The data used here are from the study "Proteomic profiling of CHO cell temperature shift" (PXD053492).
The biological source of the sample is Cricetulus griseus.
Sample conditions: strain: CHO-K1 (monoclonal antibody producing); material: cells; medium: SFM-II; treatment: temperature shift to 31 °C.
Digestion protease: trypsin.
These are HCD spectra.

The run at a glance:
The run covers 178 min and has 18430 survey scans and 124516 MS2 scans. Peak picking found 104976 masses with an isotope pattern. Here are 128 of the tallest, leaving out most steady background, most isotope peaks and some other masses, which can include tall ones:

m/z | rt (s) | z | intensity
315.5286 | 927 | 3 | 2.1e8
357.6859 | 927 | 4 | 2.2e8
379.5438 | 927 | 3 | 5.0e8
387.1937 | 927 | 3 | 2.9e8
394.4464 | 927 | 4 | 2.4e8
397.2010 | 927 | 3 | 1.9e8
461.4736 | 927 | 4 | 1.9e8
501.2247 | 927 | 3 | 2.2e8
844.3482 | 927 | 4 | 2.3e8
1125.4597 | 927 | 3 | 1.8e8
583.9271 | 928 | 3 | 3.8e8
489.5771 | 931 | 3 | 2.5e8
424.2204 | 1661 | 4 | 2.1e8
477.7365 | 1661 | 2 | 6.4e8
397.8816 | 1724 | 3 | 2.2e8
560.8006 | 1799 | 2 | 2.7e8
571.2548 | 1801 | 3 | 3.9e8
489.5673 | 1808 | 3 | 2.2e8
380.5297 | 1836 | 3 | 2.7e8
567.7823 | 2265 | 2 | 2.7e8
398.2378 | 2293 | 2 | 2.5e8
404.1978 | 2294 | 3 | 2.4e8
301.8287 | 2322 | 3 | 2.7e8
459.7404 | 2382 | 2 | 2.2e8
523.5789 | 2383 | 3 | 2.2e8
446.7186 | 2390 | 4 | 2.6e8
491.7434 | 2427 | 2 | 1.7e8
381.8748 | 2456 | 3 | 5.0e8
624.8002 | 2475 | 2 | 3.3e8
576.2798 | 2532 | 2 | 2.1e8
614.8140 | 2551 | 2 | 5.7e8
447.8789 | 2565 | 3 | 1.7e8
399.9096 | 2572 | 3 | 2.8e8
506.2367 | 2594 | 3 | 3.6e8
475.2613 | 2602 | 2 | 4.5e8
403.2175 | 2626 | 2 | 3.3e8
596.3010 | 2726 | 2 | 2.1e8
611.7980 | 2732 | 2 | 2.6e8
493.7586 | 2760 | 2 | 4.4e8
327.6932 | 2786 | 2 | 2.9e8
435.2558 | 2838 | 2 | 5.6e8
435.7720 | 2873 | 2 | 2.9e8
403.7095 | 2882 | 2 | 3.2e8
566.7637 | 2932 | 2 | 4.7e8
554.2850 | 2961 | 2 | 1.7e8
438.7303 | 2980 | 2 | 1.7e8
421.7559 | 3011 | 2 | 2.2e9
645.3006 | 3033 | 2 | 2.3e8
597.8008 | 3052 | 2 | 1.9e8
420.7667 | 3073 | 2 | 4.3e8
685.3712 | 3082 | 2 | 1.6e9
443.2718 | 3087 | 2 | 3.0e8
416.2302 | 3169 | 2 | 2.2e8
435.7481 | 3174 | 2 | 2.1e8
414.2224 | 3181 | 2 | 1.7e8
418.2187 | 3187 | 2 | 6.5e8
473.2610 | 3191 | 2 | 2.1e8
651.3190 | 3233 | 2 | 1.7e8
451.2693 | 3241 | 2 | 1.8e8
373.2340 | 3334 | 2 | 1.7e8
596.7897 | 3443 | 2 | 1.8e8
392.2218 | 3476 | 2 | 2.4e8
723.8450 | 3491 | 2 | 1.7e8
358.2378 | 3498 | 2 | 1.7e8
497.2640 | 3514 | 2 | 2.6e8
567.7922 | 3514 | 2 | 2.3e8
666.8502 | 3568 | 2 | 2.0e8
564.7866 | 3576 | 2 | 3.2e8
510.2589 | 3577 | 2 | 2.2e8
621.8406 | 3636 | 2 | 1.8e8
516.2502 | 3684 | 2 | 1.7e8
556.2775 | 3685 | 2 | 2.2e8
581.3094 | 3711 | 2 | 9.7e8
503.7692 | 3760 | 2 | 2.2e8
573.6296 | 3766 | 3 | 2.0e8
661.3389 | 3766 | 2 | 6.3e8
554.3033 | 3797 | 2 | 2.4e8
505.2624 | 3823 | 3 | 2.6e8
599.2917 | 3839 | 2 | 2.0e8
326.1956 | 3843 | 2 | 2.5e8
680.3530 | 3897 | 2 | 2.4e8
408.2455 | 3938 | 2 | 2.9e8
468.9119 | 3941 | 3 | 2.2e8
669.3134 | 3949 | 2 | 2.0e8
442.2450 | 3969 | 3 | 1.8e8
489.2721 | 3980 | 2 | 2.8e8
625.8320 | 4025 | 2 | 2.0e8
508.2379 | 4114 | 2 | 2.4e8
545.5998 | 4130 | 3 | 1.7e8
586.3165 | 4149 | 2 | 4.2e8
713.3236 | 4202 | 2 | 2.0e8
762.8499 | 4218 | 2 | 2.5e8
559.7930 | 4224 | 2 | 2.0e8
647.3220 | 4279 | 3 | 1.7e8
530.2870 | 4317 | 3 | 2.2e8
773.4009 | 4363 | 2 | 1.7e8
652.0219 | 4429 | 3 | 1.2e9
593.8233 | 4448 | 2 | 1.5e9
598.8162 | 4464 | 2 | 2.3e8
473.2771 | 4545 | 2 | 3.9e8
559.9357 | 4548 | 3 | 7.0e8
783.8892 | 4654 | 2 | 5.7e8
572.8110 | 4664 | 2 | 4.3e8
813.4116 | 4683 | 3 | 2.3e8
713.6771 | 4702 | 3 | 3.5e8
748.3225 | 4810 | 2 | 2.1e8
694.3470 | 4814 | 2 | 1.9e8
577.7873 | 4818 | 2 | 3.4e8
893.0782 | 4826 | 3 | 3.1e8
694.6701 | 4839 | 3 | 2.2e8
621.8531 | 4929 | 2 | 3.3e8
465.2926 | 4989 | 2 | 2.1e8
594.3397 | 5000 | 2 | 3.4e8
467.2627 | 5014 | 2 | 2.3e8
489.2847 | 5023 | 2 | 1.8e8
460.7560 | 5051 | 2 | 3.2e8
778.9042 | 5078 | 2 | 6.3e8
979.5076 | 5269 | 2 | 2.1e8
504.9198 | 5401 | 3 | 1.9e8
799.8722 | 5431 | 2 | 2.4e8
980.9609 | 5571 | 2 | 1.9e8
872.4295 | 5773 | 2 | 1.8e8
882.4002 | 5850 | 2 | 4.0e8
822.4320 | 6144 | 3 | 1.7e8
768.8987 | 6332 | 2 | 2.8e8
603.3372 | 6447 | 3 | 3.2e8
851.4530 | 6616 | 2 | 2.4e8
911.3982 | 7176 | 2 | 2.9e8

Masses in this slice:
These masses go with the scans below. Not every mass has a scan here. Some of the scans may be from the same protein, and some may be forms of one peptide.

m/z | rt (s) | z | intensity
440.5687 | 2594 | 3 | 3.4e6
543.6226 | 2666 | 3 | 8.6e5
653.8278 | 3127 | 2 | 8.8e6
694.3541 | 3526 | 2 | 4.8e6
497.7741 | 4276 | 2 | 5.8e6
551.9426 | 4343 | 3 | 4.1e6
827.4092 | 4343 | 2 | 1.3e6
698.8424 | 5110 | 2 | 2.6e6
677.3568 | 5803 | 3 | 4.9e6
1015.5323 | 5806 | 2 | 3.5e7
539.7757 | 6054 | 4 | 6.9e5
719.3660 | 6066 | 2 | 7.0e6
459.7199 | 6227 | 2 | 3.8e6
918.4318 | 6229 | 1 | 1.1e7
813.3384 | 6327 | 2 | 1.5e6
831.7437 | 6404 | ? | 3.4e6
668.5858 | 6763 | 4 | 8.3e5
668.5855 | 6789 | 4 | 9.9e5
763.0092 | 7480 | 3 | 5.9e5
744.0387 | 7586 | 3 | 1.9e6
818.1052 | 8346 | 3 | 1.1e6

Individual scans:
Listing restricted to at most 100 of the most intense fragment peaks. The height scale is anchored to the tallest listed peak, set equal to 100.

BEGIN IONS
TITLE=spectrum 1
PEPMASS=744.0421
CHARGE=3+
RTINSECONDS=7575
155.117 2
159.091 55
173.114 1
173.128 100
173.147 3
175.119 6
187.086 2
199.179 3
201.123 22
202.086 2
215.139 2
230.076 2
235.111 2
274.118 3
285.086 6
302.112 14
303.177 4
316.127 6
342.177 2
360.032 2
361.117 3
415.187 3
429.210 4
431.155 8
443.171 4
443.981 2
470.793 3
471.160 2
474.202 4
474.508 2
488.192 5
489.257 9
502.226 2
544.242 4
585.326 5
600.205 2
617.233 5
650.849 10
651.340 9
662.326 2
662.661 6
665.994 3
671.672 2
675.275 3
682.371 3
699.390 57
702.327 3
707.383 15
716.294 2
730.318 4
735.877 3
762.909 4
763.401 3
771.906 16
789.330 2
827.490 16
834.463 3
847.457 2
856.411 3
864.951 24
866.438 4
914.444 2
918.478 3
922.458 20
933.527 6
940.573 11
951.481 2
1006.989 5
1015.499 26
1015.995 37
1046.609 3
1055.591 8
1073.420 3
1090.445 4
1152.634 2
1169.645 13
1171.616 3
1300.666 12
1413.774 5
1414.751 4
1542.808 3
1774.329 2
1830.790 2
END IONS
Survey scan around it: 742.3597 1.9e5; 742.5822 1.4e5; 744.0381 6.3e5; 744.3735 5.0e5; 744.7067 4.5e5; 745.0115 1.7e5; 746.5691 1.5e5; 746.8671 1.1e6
Annotation:
175.119 → y1 +R
303.177 → y2 +Q
489.257 → y3 +W
699.390 → y5 +PI
827.490 → y6 +K
940.573 → y7 +I
470.793 → y7^2
1055.591 → y8 +D
1169.645 → y9 +N
585.326 → y9^2
1300.666 → y10 +M
650.849 → y10^2
1413.774 → y11 +L
707.383 → y11^2
1542.808 → y12 +E
771.906 → y12^2
864.951 → y13^2 +W
922.458 → y14^2 +D
1015.499 → y15^2 +W
201.123 → b2 +TV
502.226 → b4 +WD
682.371 → y5-17
1152.634 → y9-17
762.909 → y12-18^2
763.401 → y12-17^2
1006.989 → y15-17^2
173.128 → a2
230.076 → internal-ND
274.118 → internal-WD-28
302.112 → internal-WD
316.127 → internal-WE
361.117 → internal-MND
429.210 → internal-WEL
431.155 → internal-DWE
474.202 → internal-LMND
488.192 → internal-WDW
544.242 → internal-DWEL
617.233 → internal-WDWE
159.091 → Imm-W
1015.995 → y15^2 iso1
Ranking:
#1 TVWDWELMNDIKPIWQR, probability 99%
Protein: Endoplasmin (Hsp90b1, G3HQM6)

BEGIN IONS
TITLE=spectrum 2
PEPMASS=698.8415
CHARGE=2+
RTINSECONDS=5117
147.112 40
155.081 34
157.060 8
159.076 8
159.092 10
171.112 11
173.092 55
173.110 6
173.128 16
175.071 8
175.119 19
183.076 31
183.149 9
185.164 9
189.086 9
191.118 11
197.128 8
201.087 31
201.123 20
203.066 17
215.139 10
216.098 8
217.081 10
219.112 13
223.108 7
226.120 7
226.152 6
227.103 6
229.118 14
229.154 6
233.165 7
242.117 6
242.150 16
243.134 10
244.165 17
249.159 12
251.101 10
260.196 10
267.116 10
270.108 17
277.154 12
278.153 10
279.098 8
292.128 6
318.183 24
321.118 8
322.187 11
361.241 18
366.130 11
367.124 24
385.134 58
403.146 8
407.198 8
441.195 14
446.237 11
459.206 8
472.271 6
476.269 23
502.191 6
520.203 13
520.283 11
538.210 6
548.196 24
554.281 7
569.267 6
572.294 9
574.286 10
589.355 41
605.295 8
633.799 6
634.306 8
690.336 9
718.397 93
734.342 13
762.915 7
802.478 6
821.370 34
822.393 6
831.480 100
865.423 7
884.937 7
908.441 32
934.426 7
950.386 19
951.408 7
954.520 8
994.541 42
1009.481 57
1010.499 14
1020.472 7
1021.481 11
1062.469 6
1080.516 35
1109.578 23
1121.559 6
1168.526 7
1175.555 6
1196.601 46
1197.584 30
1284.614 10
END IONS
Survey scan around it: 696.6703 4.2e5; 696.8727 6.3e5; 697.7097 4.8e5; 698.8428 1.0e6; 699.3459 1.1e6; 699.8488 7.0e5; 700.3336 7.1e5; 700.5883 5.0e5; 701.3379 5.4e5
Annotation:
147.112 → y1 +K
260.196 → y2 +I
361.241 → y3 +T
476.269 → y4 +D
589.355 → y5 +L
718.397 → y6 +E
831.480 → y7 +L
994.541 → y8 +Y
1109.578 → y9 +D
1196.601 → y10 +S
201.087 → b2 +EA
403.146 → b4 +SD
183.076 → b2-18
270.108 → b3-18
385.134 → b4-18
548.196 → b5-18
173.092 → a2
690.336 → precursor-17^2
159.076 → internal-AS
175.071 → internal-SD-28
189.086 → internal-DT-28
197.128 → internal-TI-18
201.123 → internal-LD-28
203.066 → internal-SD
215.139 → internal-TI
217.081 → internal-DT
229.118 → internal-LD
243.134 → internal-LE
249.159 → internal-YL-28
251.101 → internal-DY-28
277.154 → internal-YL
279.098 → internal-DY
366.130 → internal-SDY
459.206 → internal-ELDT
Ranking:
#1 EASDYLELDTIK, probability 99%
Protein: Endoplasmin (Hsp90b1, G3HQM6)

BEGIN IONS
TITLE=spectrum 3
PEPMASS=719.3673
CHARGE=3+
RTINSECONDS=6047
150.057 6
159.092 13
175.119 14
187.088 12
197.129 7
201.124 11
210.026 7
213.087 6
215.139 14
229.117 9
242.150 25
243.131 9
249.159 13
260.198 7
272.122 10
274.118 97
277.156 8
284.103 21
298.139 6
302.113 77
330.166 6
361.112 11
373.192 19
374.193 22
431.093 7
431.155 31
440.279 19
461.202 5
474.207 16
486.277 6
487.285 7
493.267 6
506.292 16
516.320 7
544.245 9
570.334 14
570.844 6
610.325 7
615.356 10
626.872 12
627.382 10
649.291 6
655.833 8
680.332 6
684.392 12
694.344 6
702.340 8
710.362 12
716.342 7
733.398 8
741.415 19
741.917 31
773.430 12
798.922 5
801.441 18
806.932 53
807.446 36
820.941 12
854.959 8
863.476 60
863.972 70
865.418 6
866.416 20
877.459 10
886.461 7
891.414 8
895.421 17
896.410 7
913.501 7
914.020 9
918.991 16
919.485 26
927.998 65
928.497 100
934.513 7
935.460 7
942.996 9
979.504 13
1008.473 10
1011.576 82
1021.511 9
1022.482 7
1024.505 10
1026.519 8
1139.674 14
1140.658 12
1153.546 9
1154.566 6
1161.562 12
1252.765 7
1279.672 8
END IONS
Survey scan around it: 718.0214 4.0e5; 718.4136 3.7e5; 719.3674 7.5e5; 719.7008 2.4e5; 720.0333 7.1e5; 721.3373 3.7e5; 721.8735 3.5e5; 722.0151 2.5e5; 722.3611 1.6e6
Annotation:
615.356 → y5
801.441 → y6 +W
1011.576 → y8 +PI
506.292 → y8^2
1139.674 → y9 +K
570.334 → y9^2
1252.765 → y10 +I
626.872 → y10^2
684.392 → y11^2 +D
741.415 → y12^2 +N
806.932 → y13^2 +M
863.476 → y14^2 +L
927.998 → y15^2 +E
302.113 → b2 +DW
431.155 → b3 +E
544.245 → b4 +L
854.959 → y14-17^2
918.991 → y15-18^2
919.485 → y15-17^2
284.103 → b2-18
274.118 → a2
201.124 → internal-DI-28
229.117 → internal-DI
159.092 → Imm-W
741.917 → y12^2 iso1
863.972 → y14^2 iso1
928.497 → y15^2 iso1
Ranking:
#1 DWELMNDIKPIWQRPSK, probability 99%
Protein: Endoplasmin (Hsp90b1, G3HQM6)

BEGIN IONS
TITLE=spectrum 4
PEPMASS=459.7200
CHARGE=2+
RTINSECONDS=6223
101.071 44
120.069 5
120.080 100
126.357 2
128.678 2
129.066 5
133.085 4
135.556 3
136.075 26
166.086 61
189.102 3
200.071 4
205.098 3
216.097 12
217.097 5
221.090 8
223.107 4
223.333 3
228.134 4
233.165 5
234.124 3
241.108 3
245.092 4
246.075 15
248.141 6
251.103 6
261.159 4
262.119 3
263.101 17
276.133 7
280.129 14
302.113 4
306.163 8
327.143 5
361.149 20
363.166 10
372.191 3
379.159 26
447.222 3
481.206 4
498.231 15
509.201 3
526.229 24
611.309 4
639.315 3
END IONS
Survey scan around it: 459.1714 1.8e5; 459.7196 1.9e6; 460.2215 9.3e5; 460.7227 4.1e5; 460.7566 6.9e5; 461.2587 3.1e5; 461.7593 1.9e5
Annotation:
166.086 → y1 +F
280.129 → y2 +N
251.103 → b2 +YS
379.159 → b3 +Q
526.229 → b4 +F
639.315 → b5 +I
262.119 → y2-18
263.101 → y2-17
361.149 → b3-18
509.201 → b4-17
223.107 → a2
498.231 → a4
216.097 → internal-SQ
228.134 → internal-IN
233.165 → internal-FI-28
248.141 → internal-QF-28
261.159 → internal-FI
276.133 → internal-QF
363.166 → internal-SQF
101.071 → Imm-Q
120.080 → Imm-F
136.075 → Imm-Y
Ranking:
#1 YSQFINF, probability 95%
Protein: Endoplasmin (Hsp90b1, G3HQM6)

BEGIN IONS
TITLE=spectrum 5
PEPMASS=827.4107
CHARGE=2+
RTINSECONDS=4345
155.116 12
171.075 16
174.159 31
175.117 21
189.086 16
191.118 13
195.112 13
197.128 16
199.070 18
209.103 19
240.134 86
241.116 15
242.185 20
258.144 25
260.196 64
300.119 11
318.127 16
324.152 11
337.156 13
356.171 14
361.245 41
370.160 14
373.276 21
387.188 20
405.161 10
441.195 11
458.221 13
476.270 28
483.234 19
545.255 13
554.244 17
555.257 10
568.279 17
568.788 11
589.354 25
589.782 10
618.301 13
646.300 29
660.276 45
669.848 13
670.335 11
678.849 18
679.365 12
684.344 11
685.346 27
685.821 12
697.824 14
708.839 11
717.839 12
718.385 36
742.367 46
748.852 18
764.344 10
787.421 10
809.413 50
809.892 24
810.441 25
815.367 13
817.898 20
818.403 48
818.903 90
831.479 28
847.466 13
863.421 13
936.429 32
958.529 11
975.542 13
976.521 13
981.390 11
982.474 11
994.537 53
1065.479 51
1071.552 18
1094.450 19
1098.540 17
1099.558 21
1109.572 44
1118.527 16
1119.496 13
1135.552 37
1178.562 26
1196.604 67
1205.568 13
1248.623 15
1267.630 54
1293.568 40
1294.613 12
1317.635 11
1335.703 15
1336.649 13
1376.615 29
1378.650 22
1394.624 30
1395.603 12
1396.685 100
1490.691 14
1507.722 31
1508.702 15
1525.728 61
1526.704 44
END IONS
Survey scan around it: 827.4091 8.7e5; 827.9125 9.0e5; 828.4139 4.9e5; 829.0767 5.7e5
Relative to scan 2, the neutral mass is about 257.14 Da heavier. Recurring here: that scan's y3, y4, y5, y6, y7, y8, y9 and y10. Shifted by that mass: scan 2's b2 to 458.221 (b4 here), b4 to 660.276 (b6 here).
Annotation:
260.196 → y2 +IK
361.245 → y3 +T
476.270 → y4 +D
589.354 → y5 +L
718.385 → y6 +E
831.479 → y7 +L
994.537 → y8 +Y
1109.572 → y9 +D
1196.604 → y10 +S
1267.630 → y11 +A
1396.685 → y12 +E
1525.728 → y13 +E
258.144 → b2 +KE
387.188 → b3 +E
458.221 → b4 +A
545.255 → b5 +S
660.276 → b6 +D
936.429 → b8 +YL
1065.479 → b9 +E
1178.562 → b10 +L
589.782 → b10^2
1293.568 → b11 +D
1394.624 → b12 +T
697.824 → b12^2
1507.722 → b13 +I
242.185 → y2-18
976.521 → y8-18
1378.650 → y12-18
1508.702 → y13-17
240.134 → b2-18
241.116 → b2-17
370.160 → b3-17
441.195 → b4-17
1376.615 → b12-18
1490.691 → b13-17
818.403 → precursor-18^2
818.903 → precursor-17^2
Ranking:
#1 KEEASDYLELDTIK, probability 99%
Protein: Endoplasmin (Hsp90b1, G3HQM6)

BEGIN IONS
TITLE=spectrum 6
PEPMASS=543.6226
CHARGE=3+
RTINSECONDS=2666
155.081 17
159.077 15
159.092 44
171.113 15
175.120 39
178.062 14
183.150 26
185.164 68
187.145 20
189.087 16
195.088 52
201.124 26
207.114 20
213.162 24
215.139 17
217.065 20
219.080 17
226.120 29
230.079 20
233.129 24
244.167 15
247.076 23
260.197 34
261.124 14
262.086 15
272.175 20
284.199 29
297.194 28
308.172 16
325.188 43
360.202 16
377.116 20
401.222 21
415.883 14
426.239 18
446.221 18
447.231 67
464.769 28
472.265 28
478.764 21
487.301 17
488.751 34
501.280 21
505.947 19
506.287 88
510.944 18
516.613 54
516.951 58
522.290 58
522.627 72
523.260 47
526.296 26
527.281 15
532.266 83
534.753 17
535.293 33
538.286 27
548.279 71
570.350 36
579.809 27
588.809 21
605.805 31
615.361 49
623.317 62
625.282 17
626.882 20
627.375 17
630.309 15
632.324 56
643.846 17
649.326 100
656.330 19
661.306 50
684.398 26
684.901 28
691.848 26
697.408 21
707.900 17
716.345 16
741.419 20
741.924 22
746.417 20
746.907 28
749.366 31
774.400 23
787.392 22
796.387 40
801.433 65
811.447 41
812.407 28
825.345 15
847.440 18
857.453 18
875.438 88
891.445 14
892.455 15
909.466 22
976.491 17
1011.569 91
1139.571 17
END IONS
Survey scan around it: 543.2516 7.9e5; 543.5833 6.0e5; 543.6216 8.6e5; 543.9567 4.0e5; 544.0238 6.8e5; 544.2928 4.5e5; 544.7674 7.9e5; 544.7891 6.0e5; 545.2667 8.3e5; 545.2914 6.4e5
Against scan 3, the neutral mass is about 527.23 Da lighter. The peaks in common include that scan's y5, y6, y8, y8^2, y10^2, y11^2 and y12^2.
Annotation:
487.301 → y4
615.361 → y5 +Q
801.433 → y6 +W
401.222 → y6^2
1011.569 → y8 +PI
506.287 → y8^2
626.882 → y10^2 +IK
684.398 → y11^2 +D
741.419 → y12^2 +N
262.086 → b2 +M[+15.9949]N
377.116 → b3 +D
522.290 → precursor-64^3
159.092 → Imm-W
522.627 → precursor-64^3 iso1
684.901 → y11^2 iso1
741.924 → y12^2 iso1
Ranking:
#1 M[+15.9949]NDIKPIWQRPSK, probability 99%
Protein: Endoplasmin (Hsp90b1, G3HQM6)

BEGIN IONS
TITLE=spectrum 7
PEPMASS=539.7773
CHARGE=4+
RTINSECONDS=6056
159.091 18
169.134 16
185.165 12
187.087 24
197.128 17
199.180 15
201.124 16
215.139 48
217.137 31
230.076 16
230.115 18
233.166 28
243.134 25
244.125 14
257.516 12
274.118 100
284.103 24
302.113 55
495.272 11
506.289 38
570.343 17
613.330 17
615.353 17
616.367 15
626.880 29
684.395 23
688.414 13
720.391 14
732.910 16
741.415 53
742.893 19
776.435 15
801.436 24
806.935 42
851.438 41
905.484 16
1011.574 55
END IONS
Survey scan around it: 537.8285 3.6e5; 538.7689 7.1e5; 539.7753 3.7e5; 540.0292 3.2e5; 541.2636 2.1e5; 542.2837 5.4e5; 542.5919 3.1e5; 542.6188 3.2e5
Same neutral mass as scan 3, at another charge and at about the same time. Shared peaks include that scan's y6, y8, y8^2, y9^2, y10^2, y11^2, y12^2 and y13^2.
Annotation:
615.353 → y5
801.436 → y6 +W
1011.574 → y8 +PI
506.289 → y8^2
570.343 → y9^2 +K
626.880 → y10^2 +I
684.395 → y11^2 +D
741.415 → y12^2 +N
806.935 → y13^2 +M
302.113 → b2 +DW
732.910 → y12-17^2
284.103 → b2-18
274.118 → a2
215.139 → internal-EL-28
230.076 → internal-ND
243.134 → internal-EL
159.091 → Imm-W
Ranking:
#1 DWELMNDIKPIWQRPSK, probability 99%
Protein: Endoplasmin (Hsp90b1, G3HQM6)

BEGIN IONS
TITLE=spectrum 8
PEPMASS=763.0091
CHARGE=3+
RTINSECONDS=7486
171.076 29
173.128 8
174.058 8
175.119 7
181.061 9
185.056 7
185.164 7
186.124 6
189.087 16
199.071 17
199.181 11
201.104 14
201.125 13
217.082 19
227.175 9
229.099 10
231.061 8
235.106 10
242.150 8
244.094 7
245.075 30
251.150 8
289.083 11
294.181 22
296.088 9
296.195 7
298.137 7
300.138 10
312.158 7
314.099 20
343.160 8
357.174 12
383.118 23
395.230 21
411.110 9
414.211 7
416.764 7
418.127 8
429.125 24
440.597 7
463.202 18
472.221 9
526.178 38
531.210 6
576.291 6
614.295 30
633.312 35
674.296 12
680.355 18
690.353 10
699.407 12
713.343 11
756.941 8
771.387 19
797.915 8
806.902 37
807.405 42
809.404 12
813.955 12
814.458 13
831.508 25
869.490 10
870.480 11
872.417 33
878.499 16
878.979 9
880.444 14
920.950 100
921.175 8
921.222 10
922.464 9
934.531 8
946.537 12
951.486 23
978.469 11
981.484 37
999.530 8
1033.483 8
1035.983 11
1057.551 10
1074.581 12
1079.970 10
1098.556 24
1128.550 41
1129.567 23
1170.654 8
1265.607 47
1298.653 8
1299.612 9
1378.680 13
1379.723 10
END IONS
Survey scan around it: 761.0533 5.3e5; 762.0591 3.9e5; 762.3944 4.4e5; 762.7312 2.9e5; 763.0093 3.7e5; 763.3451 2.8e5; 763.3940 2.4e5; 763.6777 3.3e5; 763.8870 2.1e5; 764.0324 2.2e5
Annotation:
294.181 → y2 +FK
395.230 → y3 +T
680.355 → y6 +GEV
809.404 → y7 +E
880.444 → y8 +A
981.484 → y9 +T
1128.550 → y10 +F
1265.607 → y11 +H
633.312 → y11^2
1378.680 → y12 +I
771.387 → y13^2 +Y
806.902 → y14^2 +A
872.417 → y15^2 +M
920.950 → y16^2 +P
978.469 → y17^2 +D
1035.983 → y18^2 +D
217.082 → b2 +ES
199.071 → b2-18
314.099 → b3-18
429.125 → b4-18
526.178 → b5-18
189.087 → a2
173.128 → internal-VT-28
201.104 → internal-PM-28
201.125 → internal-VT
229.099 → internal-PM
231.061 → internal-DD
235.106 → internal-AY
251.150 → internal-IH
300.138 → internal-PMA
414.211 → internal-YIH
463.202 → internal-PMAY
713.343 → internal-PMAYIH
807.405 → y14^2 iso1
Ranking:
#1 ESDDPMAYIHFTAEGEVTFK, probability 99%
Protein: Endoplasmin (Hsp90b1, G3HQM6)

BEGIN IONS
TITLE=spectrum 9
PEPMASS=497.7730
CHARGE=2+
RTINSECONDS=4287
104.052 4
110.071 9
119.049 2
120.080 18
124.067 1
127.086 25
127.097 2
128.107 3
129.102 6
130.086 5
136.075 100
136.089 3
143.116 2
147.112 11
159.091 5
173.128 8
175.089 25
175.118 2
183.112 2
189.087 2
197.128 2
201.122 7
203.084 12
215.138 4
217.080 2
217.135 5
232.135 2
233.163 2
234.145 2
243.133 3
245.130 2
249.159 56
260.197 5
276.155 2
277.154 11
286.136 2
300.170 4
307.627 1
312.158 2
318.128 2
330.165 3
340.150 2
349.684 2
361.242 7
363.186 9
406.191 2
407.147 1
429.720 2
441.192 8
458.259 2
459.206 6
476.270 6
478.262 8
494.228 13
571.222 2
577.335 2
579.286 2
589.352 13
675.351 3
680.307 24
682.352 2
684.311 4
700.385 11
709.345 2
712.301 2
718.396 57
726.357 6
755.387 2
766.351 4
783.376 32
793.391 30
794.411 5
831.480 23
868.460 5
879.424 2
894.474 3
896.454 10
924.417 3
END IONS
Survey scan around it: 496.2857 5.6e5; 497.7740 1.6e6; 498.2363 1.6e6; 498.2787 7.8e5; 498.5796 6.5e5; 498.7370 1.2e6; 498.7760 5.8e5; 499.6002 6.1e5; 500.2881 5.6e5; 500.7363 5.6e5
Against scan 2, this peptide measures about 402.14 Da lighter. Shared peaks include that scan's y1, y2, y3, y4, y5, y6 and y7.
Annotation:
147.112 → y1 +K
260.197 → y2 +I
361.242 → y3 +T
476.270 → y4 +D
589.352 → y5 +L
718.396 → y6 +E
831.480 → y7 +L
277.154 → b2 +YL
406.191 → b3 +E
129.102 → y1-18
130.086 → y1-17
458.259 → y4-18
700.385 → y6-18
249.159 → a2
189.087 → internal-DT-28
197.128 → internal-TI-18
215.138 → internal-TI
217.080 → internal-DT
243.133 → internal-LE
330.165 → internal-LDT
459.206 → internal-ELDT
136.075 → Imm-Y
Ranking:
#1 YLELDTIK, probability 99%
Protein: Endoplasmin (Hsp90b1, G3HQM6)

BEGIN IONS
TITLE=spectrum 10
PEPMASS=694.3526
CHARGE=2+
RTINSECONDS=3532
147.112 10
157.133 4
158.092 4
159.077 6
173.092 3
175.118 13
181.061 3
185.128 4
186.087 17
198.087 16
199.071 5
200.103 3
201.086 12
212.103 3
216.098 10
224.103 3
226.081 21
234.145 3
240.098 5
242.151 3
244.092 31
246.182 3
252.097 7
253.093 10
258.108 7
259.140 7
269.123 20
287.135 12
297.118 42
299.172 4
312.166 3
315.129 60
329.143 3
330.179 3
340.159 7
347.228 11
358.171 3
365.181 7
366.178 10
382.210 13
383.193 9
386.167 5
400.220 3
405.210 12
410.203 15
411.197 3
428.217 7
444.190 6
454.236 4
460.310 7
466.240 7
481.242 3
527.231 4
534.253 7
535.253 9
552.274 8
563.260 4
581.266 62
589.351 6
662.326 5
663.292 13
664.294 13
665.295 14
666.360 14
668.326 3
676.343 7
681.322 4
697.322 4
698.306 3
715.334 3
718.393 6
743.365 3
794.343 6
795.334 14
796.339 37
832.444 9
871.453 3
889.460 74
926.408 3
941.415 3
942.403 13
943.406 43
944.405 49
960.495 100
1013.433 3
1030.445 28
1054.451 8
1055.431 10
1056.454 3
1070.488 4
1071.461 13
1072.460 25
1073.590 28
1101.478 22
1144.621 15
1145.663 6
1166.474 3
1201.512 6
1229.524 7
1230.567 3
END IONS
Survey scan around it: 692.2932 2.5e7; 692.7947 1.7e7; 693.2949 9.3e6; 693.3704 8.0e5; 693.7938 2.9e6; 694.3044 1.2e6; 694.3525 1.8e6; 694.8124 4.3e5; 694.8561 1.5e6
Annotation:
147.112 → y1 +K
246.182 → y2 +V
347.228 → y3 +T
460.310 → y4 +L
589.351 → y5 +E
718.393 → y6 +E
832.444 → y7 +N
889.460 → y8 +G
960.495 → y9 +A
1073.590 → y10 +L
1144.621 → y11 +A
244.092 → b2 +EN
315.129 → b3 +A
428.217 → b4 +L
871.453 → y8-18
226.081 → b2-18
297.118 → b3-18
410.203 → b4-18
481.242 → b5-18
216.098 → a2
287.135 → a3
400.220 → a4
242.151 → internal-LAG
299.172 → internal-NAL
Ranking:
#1 ENALAGNEELTVK, probability 99%
Protein: Endoplasmin (Hsp90b1, G3HQM6)

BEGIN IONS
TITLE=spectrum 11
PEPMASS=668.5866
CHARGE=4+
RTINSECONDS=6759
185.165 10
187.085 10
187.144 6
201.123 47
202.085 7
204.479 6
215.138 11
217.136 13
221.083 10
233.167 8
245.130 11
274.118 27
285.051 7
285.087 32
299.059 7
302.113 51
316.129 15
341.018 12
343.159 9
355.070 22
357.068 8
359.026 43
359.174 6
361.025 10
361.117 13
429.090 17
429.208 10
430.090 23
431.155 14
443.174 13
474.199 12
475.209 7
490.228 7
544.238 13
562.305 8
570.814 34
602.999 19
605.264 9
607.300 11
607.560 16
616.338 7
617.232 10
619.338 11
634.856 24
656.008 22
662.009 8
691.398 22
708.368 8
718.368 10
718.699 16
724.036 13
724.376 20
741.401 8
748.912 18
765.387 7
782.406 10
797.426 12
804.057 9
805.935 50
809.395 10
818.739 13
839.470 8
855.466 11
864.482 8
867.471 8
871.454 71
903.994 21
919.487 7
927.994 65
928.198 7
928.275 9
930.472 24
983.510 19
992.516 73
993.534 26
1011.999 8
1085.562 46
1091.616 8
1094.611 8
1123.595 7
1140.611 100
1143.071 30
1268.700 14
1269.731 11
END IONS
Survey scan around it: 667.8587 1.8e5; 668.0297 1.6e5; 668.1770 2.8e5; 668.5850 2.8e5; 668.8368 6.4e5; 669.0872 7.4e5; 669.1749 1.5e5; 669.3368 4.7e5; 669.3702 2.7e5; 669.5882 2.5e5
Against scan 1, this peptide measures about 441.21 Da heavier. Shared peaks include that scan's b2. Moved by the same mass, divided by the ion's charge: scan 1's y1 to 616.338 (y5 here), y3 to 930.472 (y7 here), y5 to 1140.611 (y9 here), y6 to 1268.700 (y10 here), y7^2 to 691.398 (y11^2 here).
Annotation:
616.338 → y5
930.472 → y7 +WQ
1140.611 → y9 +PI
570.814 → y9^2
1268.700 → y10 +K
634.856 → y10^2
691.398 → y11^2 +I
748.912 → y12^2 +D
805.935 → y13^2 +N
871.454 → y14^2 +M
927.994 → y15^2 +L
992.516 → y16^2 +E
662.009 → y16^3
1085.562 → y17^2 +W
724.036 → y17^3
1143.071 → y18^2 +D
201.123 → b2 +TV
1123.595 → y9-17
797.426 → y13-17^2
919.487 → y15-17^2
983.510 → y16-18^2
217.136 → internal-LM-28
245.130 → internal-LM
274.118 → internal-WD-28
302.113 → internal-WD
316.129 → internal-WE
343.159 → internal-NDI
359.174 → internal-LMN
361.117 → internal-MND
429.208 → internal-WEL
431.155 → internal-DWE
474.199 → internal-LMND
544.238 → internal-DWEL
617.232 → internal-WDWE
724.376 → y17^3 iso1
Ranking:
#1 TVWDWELMNDIKPIWQRPSKE, probability 99%
Protein: Endoplasmin (Hsp90b1, G3HQM6)

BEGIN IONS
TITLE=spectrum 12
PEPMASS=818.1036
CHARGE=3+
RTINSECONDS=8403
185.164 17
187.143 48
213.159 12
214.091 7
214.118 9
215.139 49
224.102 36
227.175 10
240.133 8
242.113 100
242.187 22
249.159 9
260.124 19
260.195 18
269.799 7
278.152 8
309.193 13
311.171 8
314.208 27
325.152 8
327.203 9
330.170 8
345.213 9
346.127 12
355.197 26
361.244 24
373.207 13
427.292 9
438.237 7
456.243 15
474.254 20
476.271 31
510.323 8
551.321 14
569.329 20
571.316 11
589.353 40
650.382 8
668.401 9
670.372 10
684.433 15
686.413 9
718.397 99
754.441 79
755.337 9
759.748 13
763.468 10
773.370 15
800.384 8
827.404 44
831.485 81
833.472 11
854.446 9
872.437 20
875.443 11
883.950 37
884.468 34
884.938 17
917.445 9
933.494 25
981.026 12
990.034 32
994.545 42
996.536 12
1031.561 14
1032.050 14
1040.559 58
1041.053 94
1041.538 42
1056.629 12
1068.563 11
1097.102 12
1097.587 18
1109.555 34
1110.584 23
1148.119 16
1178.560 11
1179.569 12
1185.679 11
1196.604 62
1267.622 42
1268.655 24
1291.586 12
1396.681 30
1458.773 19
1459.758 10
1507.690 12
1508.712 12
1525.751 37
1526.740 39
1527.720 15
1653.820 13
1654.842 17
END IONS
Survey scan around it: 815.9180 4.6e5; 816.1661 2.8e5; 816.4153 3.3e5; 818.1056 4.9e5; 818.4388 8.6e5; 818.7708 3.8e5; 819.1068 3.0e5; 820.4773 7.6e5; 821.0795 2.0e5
Relative to scan 5, this peptide measures about 798.48 Da heavier. Recurring here: that scan's y6, y7, y8, y9, y10, y11, y12 and y13. Moved by the same mass: that scan's b2 to 1056.629 (b10 here), b3 to 1185.679 (b11 here), b6 to 1458.773 (b14 here).
Annotation:
260.195 → y2 +IK
361.244 → y3 +T
476.271 → y4 +D
589.353 → y5 +L
718.397 → y6 +E
831.485 → y7 +L
994.545 → y8 +Y
1109.555 → y9 +D
1196.604 → y10 +S
1267.622 → y11 +A
1396.681 → y12 +E
1525.751 → y13 +E
1653.820 → y14 +K
827.404 → y14^2
883.950 → y15^2 +L
933.494 → y16^2 +V
990.034 → y17^2 +L
1040.559 → y18^2 +T
1097.102 → y19^2 +I
260.124 → b3 +GTT
373.207 → b4 +I
474.254 → b5 +T
686.413 → b7 +LV
1056.629 → b10 +LKE
1185.679 → b11 +E
1458.773 → b14 +ASD
242.187 → y2-18
1179.569 → y10-17
1507.690 → y13-18
1508.712 → y13-17
875.443 → y15-17^2
981.026 → y17-18^2
1031.561 → y18-18^2
1032.050 → y18-17^2
242.113 → b3-18
355.197 → b4-18
456.243 → b5-18
569.329 → b6-18
668.401 → b7-18
345.213 → a4
185.164 → internal-LV-28
187.143 → internal-TI-28
213.159 → internal-LV
215.139 → internal-TI
314.208 → internal-TLV
427.292 → internal-ITLV
1041.053 → y18^2 iso1
Ranking:
#1 GTTITLVLKEEASDYLELDTIK, probability 99%
Protein: Endoplasmin (Hsp90b1, G3HQM6)

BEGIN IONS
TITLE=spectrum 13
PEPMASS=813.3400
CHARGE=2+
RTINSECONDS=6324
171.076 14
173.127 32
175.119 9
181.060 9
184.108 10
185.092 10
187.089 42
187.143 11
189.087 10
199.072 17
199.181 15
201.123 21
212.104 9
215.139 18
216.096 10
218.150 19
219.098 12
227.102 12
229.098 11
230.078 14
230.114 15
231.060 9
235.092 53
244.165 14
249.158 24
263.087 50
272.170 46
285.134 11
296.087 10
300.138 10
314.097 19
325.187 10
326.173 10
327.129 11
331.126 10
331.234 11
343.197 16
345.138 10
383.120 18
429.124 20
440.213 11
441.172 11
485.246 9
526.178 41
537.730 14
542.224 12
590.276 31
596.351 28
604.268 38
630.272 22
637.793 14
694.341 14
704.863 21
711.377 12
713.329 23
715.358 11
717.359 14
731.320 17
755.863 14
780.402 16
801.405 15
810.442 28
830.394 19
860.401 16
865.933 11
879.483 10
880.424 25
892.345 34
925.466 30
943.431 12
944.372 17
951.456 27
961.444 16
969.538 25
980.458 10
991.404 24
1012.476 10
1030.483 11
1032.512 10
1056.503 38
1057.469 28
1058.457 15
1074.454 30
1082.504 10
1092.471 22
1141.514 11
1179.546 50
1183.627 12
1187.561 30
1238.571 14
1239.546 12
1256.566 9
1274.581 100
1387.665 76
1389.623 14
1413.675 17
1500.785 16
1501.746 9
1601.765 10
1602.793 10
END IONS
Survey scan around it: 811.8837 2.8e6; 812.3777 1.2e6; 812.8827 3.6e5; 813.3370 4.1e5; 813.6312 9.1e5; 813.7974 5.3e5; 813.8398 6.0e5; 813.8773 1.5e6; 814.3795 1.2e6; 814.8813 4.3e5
Compared with scan 8, the neutral mass is about 661.34 Da lighter. Moved by the same mass, divided by the ion's charge: scan 8's y8 to 219.098 (y2 here), y11 to 604.268 (y5 here), y16^2 to 590.276 (y10^2 here).
Annotation:
219.098 → y2 +AE
604.268 → y5 +HFT
717.359 → y6 +I
880.424 → y7 +Y
951.456 → y8 +A
1082.504 → y9 +M
1179.546 → y10 +P
590.276 → y10^2
199.072 → b2-18
314.097 → b3-18
429.124 → b4-18
526.178 → b5-18
189.087 → a2
Ranking:
#1 ESDDPMAYIHFTAE, probability 99%
Protein: Endoplasmin (Hsp90b1, G3HQM6)

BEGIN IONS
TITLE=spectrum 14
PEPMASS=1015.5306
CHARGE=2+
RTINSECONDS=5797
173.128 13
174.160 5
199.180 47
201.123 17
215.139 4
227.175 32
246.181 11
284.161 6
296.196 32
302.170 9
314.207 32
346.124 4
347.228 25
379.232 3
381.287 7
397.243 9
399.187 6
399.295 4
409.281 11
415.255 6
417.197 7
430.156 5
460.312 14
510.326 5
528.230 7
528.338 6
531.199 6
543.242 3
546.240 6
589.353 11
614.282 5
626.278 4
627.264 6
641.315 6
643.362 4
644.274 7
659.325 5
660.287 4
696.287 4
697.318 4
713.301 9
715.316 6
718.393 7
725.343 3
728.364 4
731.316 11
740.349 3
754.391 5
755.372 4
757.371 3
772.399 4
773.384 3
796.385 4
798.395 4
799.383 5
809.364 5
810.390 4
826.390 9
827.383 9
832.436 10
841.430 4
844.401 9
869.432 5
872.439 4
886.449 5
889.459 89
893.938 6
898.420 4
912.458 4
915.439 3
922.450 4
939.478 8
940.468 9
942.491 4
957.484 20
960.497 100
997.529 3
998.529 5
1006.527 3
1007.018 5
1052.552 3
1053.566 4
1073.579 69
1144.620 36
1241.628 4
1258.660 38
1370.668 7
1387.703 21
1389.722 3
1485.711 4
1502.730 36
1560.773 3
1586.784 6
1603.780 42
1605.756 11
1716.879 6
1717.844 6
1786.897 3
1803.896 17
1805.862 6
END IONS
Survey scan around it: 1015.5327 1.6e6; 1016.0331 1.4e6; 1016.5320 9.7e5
Against scan 10, this peptide measures about 642.36 Da heavier. The peaks in common include scan 10's y4, y5, y6, y7, y8, y9, y10 and y11. Moved by the same mass: that scan's b2 to 886.449 (b8 here), b3 to 957.484 (b9 here).
Annotation:
246.181 → y2 +VK
347.228 → y3 +T
460.312 → y4 +L
589.353 → y5 +E
718.393 → y6 +E
832.436 → y7 +N
889.459 → y8 +G
960.497 → y9 +A
1073.579 → y10 +L
1144.620 → y11 +A
1258.660 → y12 +N
1387.703 → y13 +E
1502.730 → y14 +D
1603.780 → y15 +T
1803.896 → y17 +SL
227.175 → b2 +LI
314.207 → b3 +S
528.338 → b5 +LT
643.362 → b6 +D
772.399 → b7 +E
886.449 → b8 +N
957.484 → b9 +A
872.439 → y8-17
942.491 → y9-18
1241.628 → y12-17
1370.668 → y13-17
1485.711 → y14-17
893.938 → y17-17^2
296.196 → b3-18
409.281 → b4-18
510.326 → b5-18
754.391 → b7-18
939.478 → b9-18
940.468 → b9-17
1052.552 → b10-18
199.180 → a2
1006.527 → precursor-18^2
1007.018 → precursor-17^2
173.128 → internal-IS-28
201.123 → internal-IS
215.139 → internal-LT
284.161 → internal-SLT-18
302.170 → internal-SLT
346.124 → internal-TDE
415.255 → internal-ISLT
417.197 → internal-SLTD
430.156 → internal-DENA
Ranking:
#1 LISLTDENALAGNEELTVK, probability 99%
Protein: Endoplasmin (Hsp90b1, G3HQM6)

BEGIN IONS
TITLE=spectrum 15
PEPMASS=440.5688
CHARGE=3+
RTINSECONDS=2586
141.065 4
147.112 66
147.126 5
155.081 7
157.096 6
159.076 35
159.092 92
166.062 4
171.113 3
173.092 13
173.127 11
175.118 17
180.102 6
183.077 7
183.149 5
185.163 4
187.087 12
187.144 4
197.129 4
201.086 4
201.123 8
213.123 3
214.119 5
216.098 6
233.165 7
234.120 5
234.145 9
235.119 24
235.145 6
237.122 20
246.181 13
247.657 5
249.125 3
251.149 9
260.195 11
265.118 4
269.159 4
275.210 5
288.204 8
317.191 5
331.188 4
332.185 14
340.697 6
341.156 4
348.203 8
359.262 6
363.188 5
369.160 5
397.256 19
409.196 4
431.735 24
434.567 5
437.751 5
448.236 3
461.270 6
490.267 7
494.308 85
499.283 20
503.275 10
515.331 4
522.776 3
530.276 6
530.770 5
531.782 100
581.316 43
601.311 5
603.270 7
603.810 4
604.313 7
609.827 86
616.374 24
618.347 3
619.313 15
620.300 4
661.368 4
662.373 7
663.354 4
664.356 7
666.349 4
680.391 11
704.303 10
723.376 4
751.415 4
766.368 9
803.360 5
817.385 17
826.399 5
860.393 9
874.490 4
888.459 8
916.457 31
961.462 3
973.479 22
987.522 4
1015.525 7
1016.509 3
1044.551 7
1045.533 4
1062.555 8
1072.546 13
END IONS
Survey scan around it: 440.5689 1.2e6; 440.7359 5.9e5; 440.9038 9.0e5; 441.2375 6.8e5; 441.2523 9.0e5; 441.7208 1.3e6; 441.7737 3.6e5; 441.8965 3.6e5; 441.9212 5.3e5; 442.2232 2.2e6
Annotation:
147.112 → y1 +K
246.181 → y2 +V
359.262 → y3 +L
874.490 → y7
437.751 → y7^2
503.275 → y8^2 +M
1062.555 → y9 +G
531.782 → y9^2
581.316 → y10^2 +V
609.827 → y11^2 +G
159.076 → b2 +TG
987.522 → y8-18
1044.551 → y9-18
1045.533 → y9-17
522.776 → y9-18^2
601.311 → y11-17^2
141.065 → b2-18
434.567 → precursor-18^3
214.119 → internal-GVG
Ranking:
#1 TGVGMTREELVK, probability 99%
Protein: Endoplasmin (Hsp90b1, G3HQM6)

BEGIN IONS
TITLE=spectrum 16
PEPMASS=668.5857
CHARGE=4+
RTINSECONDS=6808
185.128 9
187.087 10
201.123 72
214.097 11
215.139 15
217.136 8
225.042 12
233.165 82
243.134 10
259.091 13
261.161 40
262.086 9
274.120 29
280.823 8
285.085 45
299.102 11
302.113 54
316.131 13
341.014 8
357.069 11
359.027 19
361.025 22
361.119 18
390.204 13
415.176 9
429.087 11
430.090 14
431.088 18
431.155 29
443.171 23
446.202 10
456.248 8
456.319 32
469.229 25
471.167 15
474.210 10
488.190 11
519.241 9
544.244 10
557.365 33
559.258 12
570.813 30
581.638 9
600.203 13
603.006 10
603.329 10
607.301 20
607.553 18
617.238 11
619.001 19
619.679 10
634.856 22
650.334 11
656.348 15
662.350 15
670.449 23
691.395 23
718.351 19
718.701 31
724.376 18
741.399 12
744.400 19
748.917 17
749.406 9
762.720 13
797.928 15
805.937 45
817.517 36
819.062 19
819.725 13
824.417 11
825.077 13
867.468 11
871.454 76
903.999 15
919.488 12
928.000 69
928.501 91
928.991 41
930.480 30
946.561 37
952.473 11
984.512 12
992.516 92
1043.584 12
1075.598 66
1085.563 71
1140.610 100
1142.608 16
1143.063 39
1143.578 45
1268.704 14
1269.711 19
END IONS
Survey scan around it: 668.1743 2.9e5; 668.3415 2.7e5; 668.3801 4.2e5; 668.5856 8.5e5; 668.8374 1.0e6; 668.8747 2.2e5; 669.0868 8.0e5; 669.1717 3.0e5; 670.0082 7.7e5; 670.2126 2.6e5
Same precursor as scan 11. Recurring here: scan 11's y11^2, y12^2, y13^2, y14^2, y15^2, y16^2, y17^2 and y18^2.
Annotation:
744.400 → y6
930.480 → y7 +W
1140.610 → y9 +PI
570.813 → y9^2
1268.704 → y10 +K
634.856 → y10^2
691.395 → y11^2 +I
748.917 → y12^2 +D
805.937 → y13^2 +N
871.454 → y14^2 +M
928.000 → y15^2 +L
619.001 → y15^3
992.516 → y16^2 +E
1085.563 → y17^2 +W
1143.063 → y18^2 +D
824.417 → y19^3 +W
201.123 → b2 +TV
919.488 → y15-17^2
361.119 → internal-MND
431.155 → internal-DWE
488.190 → internal-WDW
544.244 → internal-DWEL
617.238 → internal-WDWE
928.501 → y15^2 iso1
1269.711 → y10 iso1
Ranking:
#1 TVWDWELMNDIKPIWQRPSKE, probability 99%
Protein: Endoplasmin (Hsp90b1, G3HQM6)

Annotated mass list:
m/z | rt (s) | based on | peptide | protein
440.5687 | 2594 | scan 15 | TGVGMTREELVK | Hsp90b1
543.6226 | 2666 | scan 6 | M[+15.9949]NDIKPIWQRPSK | Hsp90b1
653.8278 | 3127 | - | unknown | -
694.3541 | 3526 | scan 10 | ENALAGNEELTVK | Hsp90b1
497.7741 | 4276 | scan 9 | YLELDTIK | Hsp90b1
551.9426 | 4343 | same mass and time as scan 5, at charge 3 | KEEASDYLELDTIK | Hsp90b1
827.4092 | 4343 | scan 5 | KEEASDYLELDTIK | Hsp90b1
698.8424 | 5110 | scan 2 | EASDYLELDTIK | Hsp90b1
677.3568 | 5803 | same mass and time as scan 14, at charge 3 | LISLTDENALAGNEELTVK | Hsp90b1
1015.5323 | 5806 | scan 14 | LISLTDENALAGNEELTVK | Hsp90b1
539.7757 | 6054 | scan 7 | DWELMNDIKPIWQRPSK | Hsp90b1
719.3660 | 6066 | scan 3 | DWELMNDIKPIWQRPSK | Hsp90b1
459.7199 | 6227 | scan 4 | YSQFINF | Hsp90b1
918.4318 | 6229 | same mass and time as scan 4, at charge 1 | YSQFINF | Hsp90b1
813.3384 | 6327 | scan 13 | ESDDPMAYIHFTAE | Hsp90b1
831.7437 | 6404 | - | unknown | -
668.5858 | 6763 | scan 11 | TVWDWELMNDIKPIWQRPSKE | Hsp90b1
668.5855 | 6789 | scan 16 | TVWDWELMNDIKPIWQRPSKE | Hsp90b1
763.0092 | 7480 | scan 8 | ESDDPMAYIHFTAEGEVTFK | Hsp90b1
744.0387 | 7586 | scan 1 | TVWDWELMNDIKPIWQR | Hsp90b1
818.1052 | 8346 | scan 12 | GTTITLVLKEEASDYLELDTIK | Hsp90b1

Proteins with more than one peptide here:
- Scans 1, 2, 3, 4, 5, 6, 7, 8, 9, 10, 11, 12, 13, 14, 15 and 16: 14 peptides of Endoplasmin (Hsp90b1, G3HQM6). These scans cover residues 117-135, 150-161, 244-265, 271-277, 329-349 and 365-384 of its 803 residues.